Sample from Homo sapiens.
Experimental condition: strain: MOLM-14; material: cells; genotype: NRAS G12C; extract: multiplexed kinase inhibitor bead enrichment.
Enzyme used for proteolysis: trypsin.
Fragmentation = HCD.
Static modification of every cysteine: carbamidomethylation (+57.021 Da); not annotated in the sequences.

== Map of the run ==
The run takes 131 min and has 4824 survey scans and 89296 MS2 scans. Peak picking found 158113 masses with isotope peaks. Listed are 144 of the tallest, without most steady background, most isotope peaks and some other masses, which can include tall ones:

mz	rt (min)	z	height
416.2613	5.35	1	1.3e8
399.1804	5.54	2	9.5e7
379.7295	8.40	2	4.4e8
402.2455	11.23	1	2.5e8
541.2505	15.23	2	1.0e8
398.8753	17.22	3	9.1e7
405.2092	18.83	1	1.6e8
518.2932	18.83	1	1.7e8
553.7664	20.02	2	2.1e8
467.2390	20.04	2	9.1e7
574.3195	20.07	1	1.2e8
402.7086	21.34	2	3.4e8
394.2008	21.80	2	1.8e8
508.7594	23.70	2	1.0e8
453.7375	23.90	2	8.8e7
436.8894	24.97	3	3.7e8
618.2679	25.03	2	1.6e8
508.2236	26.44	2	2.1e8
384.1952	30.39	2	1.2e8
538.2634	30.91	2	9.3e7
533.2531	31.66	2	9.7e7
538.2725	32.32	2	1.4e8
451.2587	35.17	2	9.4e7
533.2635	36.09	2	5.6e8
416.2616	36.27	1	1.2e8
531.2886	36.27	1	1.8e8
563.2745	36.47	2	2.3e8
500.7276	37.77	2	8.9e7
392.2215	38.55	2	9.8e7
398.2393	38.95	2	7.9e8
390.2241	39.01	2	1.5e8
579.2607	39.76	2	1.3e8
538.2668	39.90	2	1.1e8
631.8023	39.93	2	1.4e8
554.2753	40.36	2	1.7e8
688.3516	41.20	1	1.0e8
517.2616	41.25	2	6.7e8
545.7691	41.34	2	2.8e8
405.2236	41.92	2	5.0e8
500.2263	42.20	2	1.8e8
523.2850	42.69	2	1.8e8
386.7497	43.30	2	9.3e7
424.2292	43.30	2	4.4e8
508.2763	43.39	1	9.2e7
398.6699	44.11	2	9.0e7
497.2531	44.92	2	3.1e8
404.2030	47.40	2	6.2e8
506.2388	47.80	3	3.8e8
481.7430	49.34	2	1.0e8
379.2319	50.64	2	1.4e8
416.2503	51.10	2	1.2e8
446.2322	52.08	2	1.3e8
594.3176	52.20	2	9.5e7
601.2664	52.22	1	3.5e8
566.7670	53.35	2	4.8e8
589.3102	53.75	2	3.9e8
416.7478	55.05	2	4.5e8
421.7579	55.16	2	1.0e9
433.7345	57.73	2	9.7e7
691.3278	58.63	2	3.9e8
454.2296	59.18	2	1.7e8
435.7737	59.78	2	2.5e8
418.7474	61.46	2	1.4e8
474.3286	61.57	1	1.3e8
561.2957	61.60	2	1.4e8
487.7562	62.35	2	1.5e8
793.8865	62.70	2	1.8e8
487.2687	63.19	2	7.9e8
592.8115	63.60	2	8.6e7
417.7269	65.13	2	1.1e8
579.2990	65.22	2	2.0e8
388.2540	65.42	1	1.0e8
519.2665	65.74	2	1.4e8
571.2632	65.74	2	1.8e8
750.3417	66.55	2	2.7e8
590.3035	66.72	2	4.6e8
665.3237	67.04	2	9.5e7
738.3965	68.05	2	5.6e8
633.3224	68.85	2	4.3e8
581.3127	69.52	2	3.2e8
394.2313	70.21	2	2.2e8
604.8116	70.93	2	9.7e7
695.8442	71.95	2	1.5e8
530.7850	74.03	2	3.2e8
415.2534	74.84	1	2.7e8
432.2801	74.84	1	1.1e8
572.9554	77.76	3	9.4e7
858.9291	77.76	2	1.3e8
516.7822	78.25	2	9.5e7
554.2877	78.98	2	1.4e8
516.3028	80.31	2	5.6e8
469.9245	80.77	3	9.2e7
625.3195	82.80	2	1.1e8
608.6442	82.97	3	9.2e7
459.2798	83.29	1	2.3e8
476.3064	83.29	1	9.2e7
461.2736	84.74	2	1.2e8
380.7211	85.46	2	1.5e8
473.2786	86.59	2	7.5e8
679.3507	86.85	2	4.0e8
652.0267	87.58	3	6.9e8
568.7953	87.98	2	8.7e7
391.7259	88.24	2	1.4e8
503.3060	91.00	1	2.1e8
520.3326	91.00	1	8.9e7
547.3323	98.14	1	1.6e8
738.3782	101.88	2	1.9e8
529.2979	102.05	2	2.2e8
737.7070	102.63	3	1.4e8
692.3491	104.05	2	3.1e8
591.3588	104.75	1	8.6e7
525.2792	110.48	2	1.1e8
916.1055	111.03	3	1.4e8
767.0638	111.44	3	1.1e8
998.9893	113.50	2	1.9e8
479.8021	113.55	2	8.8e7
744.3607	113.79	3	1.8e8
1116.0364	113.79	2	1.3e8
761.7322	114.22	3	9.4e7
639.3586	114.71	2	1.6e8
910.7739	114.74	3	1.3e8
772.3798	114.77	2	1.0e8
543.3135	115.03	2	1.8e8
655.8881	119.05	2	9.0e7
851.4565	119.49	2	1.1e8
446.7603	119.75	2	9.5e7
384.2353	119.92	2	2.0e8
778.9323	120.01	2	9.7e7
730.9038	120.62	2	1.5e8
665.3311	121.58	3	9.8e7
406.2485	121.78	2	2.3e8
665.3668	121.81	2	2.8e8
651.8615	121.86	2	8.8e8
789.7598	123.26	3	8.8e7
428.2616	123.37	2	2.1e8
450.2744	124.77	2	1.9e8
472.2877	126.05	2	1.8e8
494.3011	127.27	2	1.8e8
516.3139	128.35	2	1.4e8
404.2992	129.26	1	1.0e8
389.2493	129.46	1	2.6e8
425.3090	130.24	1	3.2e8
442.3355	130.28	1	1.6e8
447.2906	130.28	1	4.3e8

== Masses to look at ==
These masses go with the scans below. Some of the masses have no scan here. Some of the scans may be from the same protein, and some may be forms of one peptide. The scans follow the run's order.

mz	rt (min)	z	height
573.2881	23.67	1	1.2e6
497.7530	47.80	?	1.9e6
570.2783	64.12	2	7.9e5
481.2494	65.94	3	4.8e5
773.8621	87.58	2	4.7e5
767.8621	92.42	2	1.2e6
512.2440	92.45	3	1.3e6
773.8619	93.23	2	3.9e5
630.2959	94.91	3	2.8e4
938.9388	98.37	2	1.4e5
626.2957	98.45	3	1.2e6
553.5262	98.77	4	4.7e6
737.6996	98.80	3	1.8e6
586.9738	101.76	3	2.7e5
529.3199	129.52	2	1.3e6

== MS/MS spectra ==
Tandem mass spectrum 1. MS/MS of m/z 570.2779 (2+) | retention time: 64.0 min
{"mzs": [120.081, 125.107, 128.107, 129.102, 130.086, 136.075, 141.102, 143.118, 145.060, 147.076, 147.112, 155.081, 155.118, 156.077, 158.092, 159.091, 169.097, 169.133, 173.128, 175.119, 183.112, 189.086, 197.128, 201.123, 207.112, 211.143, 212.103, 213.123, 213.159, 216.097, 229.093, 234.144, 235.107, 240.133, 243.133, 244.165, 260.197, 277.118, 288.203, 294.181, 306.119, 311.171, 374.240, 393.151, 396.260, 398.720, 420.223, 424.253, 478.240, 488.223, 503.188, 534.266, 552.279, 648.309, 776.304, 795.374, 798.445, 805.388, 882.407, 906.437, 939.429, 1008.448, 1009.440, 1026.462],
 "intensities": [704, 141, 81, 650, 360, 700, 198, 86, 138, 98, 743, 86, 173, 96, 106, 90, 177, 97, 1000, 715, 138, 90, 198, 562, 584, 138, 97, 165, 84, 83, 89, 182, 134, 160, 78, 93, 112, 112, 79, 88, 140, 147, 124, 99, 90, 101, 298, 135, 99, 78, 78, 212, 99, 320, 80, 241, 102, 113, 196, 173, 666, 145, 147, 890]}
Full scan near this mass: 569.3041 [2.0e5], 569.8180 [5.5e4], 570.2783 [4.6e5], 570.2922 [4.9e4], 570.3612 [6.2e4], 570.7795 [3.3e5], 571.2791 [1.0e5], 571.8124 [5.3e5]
Interpreted peaks:
120.081  immonium F
129.102  y1-H2O
130.086  y1-NH3
145.060  int SG
147.112  y1
159.091  immonium W
173.128  a2
183.112  b2-H2O
201.123  b2
207.112  int SF-CO
229.093  int NN
234.144  y2
235.107  int SF
240.133  b3-H2O
420.223  y3
534.266  y4
648.309  y5
795.374  y6
882.407  y7
939.429  y8
1008.448  y9-H2O
1009.440  y9-NH3
1026.462  y9
Leading candidate: LSGSFNNWSK
Conf.: 99%
From: 5'-AMP-activated protein kinase subunit beta-1 (PRKAB1, Q9Y478)

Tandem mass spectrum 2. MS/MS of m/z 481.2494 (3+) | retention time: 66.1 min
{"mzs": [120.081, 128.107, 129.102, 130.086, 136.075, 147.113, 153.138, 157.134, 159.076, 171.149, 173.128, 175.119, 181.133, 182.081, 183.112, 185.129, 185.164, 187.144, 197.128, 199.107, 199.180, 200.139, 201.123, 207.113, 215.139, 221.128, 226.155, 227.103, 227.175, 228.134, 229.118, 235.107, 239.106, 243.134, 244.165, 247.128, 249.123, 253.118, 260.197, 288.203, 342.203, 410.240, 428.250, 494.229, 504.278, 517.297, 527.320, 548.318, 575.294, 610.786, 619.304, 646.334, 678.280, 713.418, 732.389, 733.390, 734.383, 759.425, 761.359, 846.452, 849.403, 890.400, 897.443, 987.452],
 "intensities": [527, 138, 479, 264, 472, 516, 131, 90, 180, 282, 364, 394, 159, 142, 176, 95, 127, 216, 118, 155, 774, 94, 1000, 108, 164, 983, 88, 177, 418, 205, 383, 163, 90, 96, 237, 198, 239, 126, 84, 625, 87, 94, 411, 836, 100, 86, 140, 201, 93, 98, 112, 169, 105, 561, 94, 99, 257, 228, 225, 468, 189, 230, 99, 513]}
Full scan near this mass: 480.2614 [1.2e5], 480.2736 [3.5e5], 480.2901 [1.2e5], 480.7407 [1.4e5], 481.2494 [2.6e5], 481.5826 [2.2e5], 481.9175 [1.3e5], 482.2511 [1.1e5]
Interpreted peaks:
129.102  y1-H2O
130.086  y1-NH3
136.075  immonium Y
147.113  y1
199.180  a2
227.175  b2
342.203  b3
494.229  y8^2
575.294  y4
678.280  int PEGEHQ
761.359  y6
890.400  y7
987.452  y8
Leading candidate: ILDLPEGEHQYK
Conf.: 99%
From: 5'-AMP-activated protein kinase subunit beta-1 (PRKAB1, Q9Y478) (or a close relative)

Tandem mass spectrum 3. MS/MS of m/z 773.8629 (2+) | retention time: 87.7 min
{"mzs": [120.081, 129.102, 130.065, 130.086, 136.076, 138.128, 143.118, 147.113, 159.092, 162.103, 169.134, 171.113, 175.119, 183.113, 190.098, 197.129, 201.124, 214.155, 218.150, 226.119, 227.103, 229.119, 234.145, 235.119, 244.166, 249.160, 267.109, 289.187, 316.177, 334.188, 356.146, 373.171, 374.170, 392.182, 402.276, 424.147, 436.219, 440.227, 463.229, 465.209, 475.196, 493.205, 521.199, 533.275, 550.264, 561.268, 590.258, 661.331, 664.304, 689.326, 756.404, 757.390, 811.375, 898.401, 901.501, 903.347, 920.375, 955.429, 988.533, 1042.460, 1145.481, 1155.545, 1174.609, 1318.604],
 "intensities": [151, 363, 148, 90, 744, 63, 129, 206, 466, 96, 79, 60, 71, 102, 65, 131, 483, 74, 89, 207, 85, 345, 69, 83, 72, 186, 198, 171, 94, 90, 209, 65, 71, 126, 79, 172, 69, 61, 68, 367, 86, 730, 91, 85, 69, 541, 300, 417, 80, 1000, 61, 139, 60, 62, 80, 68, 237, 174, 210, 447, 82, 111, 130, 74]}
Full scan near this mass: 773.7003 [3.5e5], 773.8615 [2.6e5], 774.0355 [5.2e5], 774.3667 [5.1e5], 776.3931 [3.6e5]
Interpreted peaks:
120.081  immonium F
129.102  y1-H2O
130.086  y1-NH3
136.076  immonium Y
147.113  y1
159.092  immonium W
201.124  a2
229.119  b2
234.145  y2
374.170  b3-H2O
392.182  b3
436.219  y3
550.264  y4
664.304  y5
811.375  y6
898.401  y7
955.429  y8
1042.460  y9
1155.545  y10
1318.604  y11
Leading candidate: EVYLSGSFNNW[+15.9949]SK
Conf.: 90%
From: 5'-AMP-activated protein kinase subunit beta-1 (PRKAB1, Q9Y478)

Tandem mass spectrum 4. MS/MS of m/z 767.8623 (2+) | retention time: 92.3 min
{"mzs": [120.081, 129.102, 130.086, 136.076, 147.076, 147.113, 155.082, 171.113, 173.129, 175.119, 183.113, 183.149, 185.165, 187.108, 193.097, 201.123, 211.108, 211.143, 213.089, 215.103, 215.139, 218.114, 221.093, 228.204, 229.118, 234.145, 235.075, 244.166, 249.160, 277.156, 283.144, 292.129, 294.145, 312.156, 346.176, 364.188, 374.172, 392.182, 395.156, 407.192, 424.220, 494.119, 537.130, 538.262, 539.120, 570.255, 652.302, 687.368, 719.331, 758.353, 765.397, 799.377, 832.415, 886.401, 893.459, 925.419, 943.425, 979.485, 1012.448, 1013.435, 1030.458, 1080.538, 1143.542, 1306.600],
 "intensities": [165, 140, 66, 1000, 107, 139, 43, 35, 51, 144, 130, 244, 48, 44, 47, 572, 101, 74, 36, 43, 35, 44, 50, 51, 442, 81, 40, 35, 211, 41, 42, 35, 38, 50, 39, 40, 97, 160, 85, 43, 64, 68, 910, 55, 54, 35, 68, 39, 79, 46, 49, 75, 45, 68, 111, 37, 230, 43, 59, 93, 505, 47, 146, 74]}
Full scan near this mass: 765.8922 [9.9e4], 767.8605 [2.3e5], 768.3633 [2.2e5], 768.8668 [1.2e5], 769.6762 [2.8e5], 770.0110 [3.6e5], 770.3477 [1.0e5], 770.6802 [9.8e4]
Relative to scan 3, the neutral mass is about 12.00 Da lighter. Shared peaks include that scan's b2, b3, y1 and y2. Moved by the same mass: that scan's y3 to 424.220, y4 to 538.262, y5 to 652.302, y6 to 799.377, y7 to 886.401.
Interpreted peaks:
120.081  immonium F
129.102  y1-H2O
130.086  y1-NH3
136.076  immonium Y
147.113  y1
201.123  a2
211.108  b2-H2O
229.118  b2
234.145  y2
249.160  int YL-CO
277.156  int YL
292.129  int GSF
364.188  a3
374.172  b3-H2O
392.182  b3
407.192  y3-NH3
424.220  y3
538.262  y4
652.302  y5
799.377  y6
886.401  y7
925.419  y8-H2O
943.425  y8
1012.448  y9-H2O
1013.435  y9-NH3
1030.458  y9
1143.542  y10
1306.600  y11
Leading candidate: EVYLSGSFNNW[+3.9949]SK
Conf.: 90%
From: 5'-AMP-activated protein kinase subunit beta-1 (PRKAB1, Q9Y478)

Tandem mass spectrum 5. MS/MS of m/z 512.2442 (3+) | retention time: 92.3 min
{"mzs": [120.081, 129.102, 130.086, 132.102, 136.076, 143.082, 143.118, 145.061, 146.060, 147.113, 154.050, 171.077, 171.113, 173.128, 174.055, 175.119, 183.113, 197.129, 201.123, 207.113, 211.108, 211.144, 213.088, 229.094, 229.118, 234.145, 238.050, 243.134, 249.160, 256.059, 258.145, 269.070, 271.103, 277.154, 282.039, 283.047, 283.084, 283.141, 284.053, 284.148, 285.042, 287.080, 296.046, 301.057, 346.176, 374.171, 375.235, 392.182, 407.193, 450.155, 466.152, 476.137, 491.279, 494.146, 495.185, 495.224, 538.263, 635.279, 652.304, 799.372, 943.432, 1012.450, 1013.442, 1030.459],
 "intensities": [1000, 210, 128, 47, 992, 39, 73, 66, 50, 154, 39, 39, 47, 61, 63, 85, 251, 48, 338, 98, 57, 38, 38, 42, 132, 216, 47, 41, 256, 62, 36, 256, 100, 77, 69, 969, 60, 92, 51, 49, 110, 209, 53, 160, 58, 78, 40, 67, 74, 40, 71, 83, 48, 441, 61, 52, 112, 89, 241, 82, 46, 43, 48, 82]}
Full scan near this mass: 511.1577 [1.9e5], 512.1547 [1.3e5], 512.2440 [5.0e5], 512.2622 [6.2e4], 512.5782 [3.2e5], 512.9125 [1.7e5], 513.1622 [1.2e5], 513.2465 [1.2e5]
Same neutral mass as scan 4, at another charge and at about the same time. Recurring here: scan 4's b3, y1, y2, y4, y5, y6, y8 and y9.
Interpreted peaks:
120.081  immonium F
129.102  y1-H2O
130.086  y1-NH3
136.076  immonium Y
145.061  int SG
147.113  y1
201.123  a2
211.108  b2-H2O
229.094  int NN
229.118  b2
234.145  y2
249.160  int YL-CO
258.145  int LSG
277.154  int YL
374.171  b3-H2O
392.182  b3
407.193  y3-NH3
538.263  y4
635.279  y5-NH3
652.304  y5
799.372  y6
943.432  y8
1012.450  y9-H2O
1030.459  y9
Leading candidate: EVYLSGSFNNW[+3.9949]SK
Conf.: 90%
From: 5'-AMP-activated protein kinase subunit beta-1 (PRKAB1, Q9Y478)

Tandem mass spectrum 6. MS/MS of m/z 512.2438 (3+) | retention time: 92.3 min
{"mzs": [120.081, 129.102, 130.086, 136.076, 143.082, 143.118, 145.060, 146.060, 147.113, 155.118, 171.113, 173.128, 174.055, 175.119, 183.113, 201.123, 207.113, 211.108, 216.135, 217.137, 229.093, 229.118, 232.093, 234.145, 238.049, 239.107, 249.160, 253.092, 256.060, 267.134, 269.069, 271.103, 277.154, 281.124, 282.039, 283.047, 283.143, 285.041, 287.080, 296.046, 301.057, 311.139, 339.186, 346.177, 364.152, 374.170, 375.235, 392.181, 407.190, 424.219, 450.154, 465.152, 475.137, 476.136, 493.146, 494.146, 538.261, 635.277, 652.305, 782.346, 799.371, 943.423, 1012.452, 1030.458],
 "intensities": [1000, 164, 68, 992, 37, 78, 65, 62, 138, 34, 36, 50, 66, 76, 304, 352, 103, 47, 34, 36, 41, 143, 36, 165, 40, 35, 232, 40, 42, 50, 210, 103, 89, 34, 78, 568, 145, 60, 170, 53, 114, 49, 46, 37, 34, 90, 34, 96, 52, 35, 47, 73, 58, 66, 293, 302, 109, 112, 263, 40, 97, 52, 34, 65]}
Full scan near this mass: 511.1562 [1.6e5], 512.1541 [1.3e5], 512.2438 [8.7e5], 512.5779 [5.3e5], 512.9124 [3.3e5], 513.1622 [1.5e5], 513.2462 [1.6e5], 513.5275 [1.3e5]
Same neutral mass as scan 4, at another charge and at about the same time. Shared peaks include scan 4's y1, y2, y3, y4, y5, y6, y8 and y9.
Interpreted peaks:
120.081  immonium F
129.102  y1-H2O
130.086  y1-NH3
136.076  immonium Y
145.060  int SG
147.113  y1
201.123  a2
211.108  b2-H2O
216.135  y2-H2O
229.093  int NN
229.118  b2
232.093  int SGS
234.145  y2
249.160  int YL-CO
277.154  int YL
374.170  b3-H2O
392.181  b3
407.190  y3-NH3
424.219  y3
538.261  y4
635.277  y5-NH3
652.305  y5
782.346  y6-NH3
799.371  y6
943.423  y8
1012.452  y9-H2O
1030.458  y9
Leading candidate: EVYLSGSFNNW[+3.9949]SK
Conf.: 90%
From: 5'-AMP-activated protein kinase subunit beta-1 (PRKAB1, Q9Y478)

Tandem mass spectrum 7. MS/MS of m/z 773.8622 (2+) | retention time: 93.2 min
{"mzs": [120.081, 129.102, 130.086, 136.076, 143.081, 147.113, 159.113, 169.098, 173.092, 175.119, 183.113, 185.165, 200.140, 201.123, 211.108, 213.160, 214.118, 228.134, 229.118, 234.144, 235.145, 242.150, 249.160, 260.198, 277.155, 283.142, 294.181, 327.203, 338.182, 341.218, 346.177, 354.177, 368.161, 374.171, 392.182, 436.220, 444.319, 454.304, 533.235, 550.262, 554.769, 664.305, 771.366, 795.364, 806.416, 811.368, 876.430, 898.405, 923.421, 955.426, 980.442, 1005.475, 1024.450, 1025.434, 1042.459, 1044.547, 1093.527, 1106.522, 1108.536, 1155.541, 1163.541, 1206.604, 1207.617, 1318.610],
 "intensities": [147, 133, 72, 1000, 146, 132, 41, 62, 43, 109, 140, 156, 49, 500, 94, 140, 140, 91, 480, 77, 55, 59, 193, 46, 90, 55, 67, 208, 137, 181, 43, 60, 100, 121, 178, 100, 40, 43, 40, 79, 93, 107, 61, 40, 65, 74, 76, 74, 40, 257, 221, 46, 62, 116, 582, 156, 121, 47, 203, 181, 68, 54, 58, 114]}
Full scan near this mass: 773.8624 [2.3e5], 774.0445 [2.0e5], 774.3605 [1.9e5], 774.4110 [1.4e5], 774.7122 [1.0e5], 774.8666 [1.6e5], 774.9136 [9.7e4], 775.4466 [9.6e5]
Same precursor as scan 3, but 5 min later. Shared peaks include that scan's y4, y5, y6, y7, y8, y9, y10 and y11.
Interpreted peaks:
120.081  immonium F
129.102  y1-H2O
130.086  y1-NH3
136.076  immonium Y
147.113  y1
201.123  a2
211.108  b2-H2O
229.118  b2
234.144  y2
249.160  int YL-CO
277.155  int YL
374.171  b3-H2O
392.182  b3
436.220  y3
533.235  y4-NH3
550.262  y4
664.305  y5
811.368  y6
898.405  y7
955.426  y8
980.442  b9-NH3
1024.450  y9-H2O
1025.434  y9-NH3
1042.459  y9
1155.541  y10
1318.610  y11
Leading candidate: EVYLSGSFNNW[+15.9949]SK
Conf.: 90%
From: 5'-AMP-activated protein kinase subunit beta-1 (PRKAB1, Q9Y478)

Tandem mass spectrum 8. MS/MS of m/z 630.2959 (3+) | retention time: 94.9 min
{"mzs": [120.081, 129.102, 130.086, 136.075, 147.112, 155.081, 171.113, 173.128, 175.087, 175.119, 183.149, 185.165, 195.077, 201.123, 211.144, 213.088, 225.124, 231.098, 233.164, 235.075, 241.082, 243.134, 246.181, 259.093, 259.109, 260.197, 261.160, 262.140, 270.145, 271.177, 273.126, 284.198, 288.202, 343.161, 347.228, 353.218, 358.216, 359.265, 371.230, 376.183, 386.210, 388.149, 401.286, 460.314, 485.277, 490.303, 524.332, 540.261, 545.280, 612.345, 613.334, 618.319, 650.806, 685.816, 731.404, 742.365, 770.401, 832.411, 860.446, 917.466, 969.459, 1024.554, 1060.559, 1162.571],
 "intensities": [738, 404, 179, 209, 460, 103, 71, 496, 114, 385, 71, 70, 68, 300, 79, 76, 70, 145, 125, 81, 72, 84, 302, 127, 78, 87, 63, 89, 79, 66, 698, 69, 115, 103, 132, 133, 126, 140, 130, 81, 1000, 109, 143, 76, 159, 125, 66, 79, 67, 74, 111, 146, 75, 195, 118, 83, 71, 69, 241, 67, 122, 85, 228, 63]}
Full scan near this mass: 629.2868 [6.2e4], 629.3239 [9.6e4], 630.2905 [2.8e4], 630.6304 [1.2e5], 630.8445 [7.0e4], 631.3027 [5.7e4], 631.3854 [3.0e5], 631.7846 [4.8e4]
Interpreted peaks:
120.081  immonium F
129.102  y1-H2O
130.086  y1-NH3
147.112  y1
231.098  a2
241.082  b2-H2O
259.093  b2
262.140  y2
343.161  int EVN
376.183  y3
388.149  b3-H2O
540.261  y9-H2O^2
685.816  y11^2
742.365  y12^2
832.411  y7
969.459  y8
Leading candidate: EEFLAW[+15.9949]QHDLEVNDK
Conf.: 70%
From: 5'-AMP-activated protein kinase subunit beta-1 (PRKAB1, Q9Y478), if the peptide is right

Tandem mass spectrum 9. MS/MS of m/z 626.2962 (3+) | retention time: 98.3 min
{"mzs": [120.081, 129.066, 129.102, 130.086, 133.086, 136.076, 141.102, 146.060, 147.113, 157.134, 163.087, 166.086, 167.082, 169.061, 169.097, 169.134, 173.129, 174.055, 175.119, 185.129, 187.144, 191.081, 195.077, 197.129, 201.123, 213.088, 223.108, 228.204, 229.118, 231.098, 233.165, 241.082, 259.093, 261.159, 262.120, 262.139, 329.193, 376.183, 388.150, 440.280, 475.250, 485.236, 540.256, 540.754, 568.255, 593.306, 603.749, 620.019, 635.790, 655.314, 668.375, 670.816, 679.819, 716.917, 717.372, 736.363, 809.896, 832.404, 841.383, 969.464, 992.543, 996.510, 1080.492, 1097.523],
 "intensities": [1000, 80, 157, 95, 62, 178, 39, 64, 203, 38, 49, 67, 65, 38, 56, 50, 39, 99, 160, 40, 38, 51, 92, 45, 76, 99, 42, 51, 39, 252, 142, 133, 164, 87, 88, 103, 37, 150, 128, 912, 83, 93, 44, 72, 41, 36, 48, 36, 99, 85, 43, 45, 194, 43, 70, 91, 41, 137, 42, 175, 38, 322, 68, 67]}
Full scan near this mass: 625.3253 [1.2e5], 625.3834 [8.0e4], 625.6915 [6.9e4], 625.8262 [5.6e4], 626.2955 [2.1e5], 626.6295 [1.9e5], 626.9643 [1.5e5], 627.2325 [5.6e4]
Interpreted peaks:
120.081  immonium F
129.102  y1-H2O
130.086  y1-NH3
147.113  y1
157.134  int LA-CO
185.129  int LA
201.123  int DL-CO
229.118  int DL
231.098  a2
233.165  int FL-CO
241.082  b2-H2O
259.093  b2
261.159  int FL
262.120  int AW[+3.9949]
262.139  y2
376.183  y3
388.150  b3-H2O
475.250  y4
485.236  y8^2
540.256  y9-H2O^2
540.754  y9-NH3^2
635.790  y10-NH3^2
670.816  y11-H2O^2
679.819  y11^2
717.372  y6
736.363  y12^2
809.896  y13^2
832.404  y7
969.464  y8
1080.492  y9-NH3
1097.523  y9
Leading candidate: EEFLAW[+3.9949]QHDLEVNDK
Conf.: 90%
From: 5'-AMP-activated protein kinase subunit beta-1 (PRKAB1, Q9Y478)

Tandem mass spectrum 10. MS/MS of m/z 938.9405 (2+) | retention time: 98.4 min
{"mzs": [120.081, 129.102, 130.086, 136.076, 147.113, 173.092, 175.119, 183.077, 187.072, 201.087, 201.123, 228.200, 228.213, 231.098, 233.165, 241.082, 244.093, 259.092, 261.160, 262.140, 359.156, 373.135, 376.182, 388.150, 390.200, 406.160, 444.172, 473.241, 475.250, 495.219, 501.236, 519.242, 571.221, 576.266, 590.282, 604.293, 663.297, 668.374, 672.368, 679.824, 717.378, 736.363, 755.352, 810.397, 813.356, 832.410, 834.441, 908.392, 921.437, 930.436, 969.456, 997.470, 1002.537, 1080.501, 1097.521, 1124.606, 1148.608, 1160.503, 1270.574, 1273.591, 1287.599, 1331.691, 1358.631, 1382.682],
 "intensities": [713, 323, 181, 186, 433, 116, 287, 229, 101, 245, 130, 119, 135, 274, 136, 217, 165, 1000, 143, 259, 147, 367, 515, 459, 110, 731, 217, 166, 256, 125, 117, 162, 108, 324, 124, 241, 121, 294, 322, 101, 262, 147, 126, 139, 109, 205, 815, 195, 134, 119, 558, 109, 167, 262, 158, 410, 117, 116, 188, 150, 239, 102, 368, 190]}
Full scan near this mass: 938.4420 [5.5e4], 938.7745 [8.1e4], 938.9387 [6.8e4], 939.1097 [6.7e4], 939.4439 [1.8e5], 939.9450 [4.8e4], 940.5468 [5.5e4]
The same neutral mass as scan 9, at another charge and at about the same time. The peaks in common include scan 9's y3, y4, y6, y7, y8, y9, y11^2 and y12^2.
Interpreted peaks:
120.081  immonium F
129.102  y1-H2O
130.086  y1-NH3
147.113  y1
231.098  a2
233.165  int FL-CO
241.082  b2-H2O
259.092  b2
261.160  int FL
262.140  y2
359.156  y3-NH3
376.182  y3
388.150  b3-H2O
390.200  int EFL
406.160  b3
475.250  y4
495.219  int HDLE
501.236  b4-H2O
519.242  b4
590.282  b5
604.293  y5
679.824  y11^2
717.378  y6
736.363  y12^2
832.410  y7
969.456  y8
1080.501  y9-NH3
1097.521  y9
1160.503  b9
1270.574  y10-NH3
1273.591  b10
1287.599  y10
1358.631  y11
Leading candidate: EEFLAW[+3.9949]QHDLEVNDK
Conf.: 90%
From: 5'-AMP-activated protein kinase subunit beta-1 (PRKAB1, Q9Y478)

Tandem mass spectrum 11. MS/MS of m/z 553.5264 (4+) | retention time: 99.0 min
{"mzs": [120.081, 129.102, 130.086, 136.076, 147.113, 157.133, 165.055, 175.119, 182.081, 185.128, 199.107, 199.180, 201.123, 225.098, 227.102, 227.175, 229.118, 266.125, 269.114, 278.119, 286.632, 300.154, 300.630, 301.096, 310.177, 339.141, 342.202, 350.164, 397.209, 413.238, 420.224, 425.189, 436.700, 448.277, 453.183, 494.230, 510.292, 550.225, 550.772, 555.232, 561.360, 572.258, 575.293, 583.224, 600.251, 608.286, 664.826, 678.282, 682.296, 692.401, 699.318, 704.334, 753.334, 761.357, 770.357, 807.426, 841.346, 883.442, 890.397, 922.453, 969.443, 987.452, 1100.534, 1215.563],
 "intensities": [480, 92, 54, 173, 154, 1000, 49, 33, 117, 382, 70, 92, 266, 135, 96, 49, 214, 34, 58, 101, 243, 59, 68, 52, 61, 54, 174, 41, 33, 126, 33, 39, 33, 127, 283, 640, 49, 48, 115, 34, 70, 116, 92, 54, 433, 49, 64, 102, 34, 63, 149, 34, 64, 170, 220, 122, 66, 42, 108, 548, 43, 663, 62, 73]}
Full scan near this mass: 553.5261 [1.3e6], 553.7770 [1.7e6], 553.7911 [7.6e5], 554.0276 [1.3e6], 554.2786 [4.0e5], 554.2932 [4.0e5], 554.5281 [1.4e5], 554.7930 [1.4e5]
Against scan 2, the neutral mass is about 769.35 Da heavier. Recurring here: scan 2's y1, y4, y6, y7, y8 and y8^2.
Interpreted peaks:
120.081  immonium F
129.102  y1-H2O
130.086  y1-NH3
136.076  immonium Y
147.113  y1
199.107  int PE-CO
199.180  int IL-CO
201.123  int LD-CO
225.098  b2
227.102  int PE
227.175  int IL
229.118  int LD
266.125  int HQ
300.630  b5^2
310.177  y2
339.141  b3
342.202  int ILD
350.164  b6^2
397.209  int LPEG
413.238  int AILD
420.224  y3-H2O
425.189  a4
436.700  y7-H2O^2
453.183  b4
494.230  y8^2
550.225  int PEGEH
550.772  y9^2
572.258  a5
575.293  y4
583.224  b5-NH3
600.251  b5
608.286  y10^2
664.826  y11^2
678.282  int PEGEHQ
682.296  b6-NH3
699.318  b6
704.334  y5
753.334  b7-NH3
761.357  y6
770.357  b7
883.442  b8
890.397  y7
969.443  y8-H2O
987.452  y8
1100.534  y9
1215.563  y10
Leading candidate: SHNNFVAILDLPEGEHQYK
Conf.: 99%
From: 5'-AMP-activated protein kinase subunit beta-1 (PRKAB1, Q9Y478)
Further peaks fit a co-eluting peptide: ALDDMISTLK, charge 2, m/z 553.79; its peaks: b2 185.128, b3 300.154, y4 448.277, y5 561.360, y6 692.401, y7 807.426, y8 922.453

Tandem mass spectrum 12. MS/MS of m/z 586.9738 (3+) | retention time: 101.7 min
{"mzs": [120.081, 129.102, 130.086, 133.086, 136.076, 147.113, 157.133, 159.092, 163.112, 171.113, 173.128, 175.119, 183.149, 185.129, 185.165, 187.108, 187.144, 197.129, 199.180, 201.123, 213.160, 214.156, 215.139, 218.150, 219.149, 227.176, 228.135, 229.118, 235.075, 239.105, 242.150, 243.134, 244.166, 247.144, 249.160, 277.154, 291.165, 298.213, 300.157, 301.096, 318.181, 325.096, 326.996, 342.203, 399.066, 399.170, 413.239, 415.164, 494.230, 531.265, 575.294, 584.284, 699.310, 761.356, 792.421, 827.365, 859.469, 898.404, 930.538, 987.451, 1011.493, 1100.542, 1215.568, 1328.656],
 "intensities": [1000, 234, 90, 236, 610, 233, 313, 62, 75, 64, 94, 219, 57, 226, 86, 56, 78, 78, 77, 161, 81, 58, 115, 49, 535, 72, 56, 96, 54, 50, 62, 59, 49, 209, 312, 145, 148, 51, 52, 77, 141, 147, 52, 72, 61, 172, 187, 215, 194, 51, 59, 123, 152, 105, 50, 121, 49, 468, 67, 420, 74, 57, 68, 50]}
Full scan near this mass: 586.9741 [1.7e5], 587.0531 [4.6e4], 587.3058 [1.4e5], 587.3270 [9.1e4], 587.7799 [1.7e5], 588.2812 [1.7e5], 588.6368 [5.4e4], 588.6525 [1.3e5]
Relative to scan 2, the neutral mass is about 317.17 Da heavier. Shared peaks include that scan's y1, y4, y6, y8 and y8^2.
Interpreted peaks:
120.081  immonium F
129.102  y1-H2O
130.086  y1-NH3
136.076  immonium Y
147.113  y1
219.149  a2
247.144  b2
298.213  int AIL
318.181  b3
342.203  int ILD
413.239  int AILD
494.230  y8^2
575.294  y4
761.356  y6
987.451  y8
1100.542  y9
1215.568  y10
1328.656  y11
Leading candidate: FVAILDLPEGEHQYK
Conf.: 99%
From: 5'-AMP-activated protein kinase subunit beta-1 (PRKAB1, Q9Y478) (or a close relative)

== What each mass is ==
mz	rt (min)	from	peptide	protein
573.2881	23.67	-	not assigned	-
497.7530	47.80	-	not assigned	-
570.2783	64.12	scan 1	LSGSFNNWSK	PRKAB1
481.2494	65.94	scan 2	ILDLPEGEHQYK	PRKAB1 (or a close relative)
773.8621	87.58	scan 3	EVYLSGSFNNW[+15.9949]SK	PRKAB1
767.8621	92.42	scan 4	EVYLSGSFNNW[+3.9949]SK	PRKAB1
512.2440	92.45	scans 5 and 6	EVYLSGSFNNW[+3.9949]SK	PRKAB1
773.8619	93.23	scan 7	EVYLSGSFNNW[+15.9949]SK	PRKAB1
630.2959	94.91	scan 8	EEFLAW[+15.9949]QHDLEVNDK (uncertain)	PRKAB1, if the peptide is right
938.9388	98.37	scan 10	EEFLAW[+3.9949]QHDLEVNDK	PRKAB1
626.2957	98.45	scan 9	EEFLAW[+3.9949]QHDLEVNDK	PRKAB1
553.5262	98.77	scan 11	SHNNFVAILDLPEGEHQYK	PRKAB1
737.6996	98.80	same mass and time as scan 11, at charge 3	SHNNFVAILDLPEGEHQYK	PRKAB1
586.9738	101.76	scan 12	FVAILDLPEGEHQYK	PRKAB1 (or a close relative)
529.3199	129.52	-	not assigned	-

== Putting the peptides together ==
- Scans 1, 2, 3, 4, 5, 6, 7, 9, 10, 11 and 12: 6 peptides of 5'-AMP-activated protein kinase subunit beta-1 (PRKAB1, Q9Y478). These scans cover residues 58-72, 90-102 and 108-126 of its 270 residues. 2 of the peptides could also come from a close relative. Scan 8 may belong here too.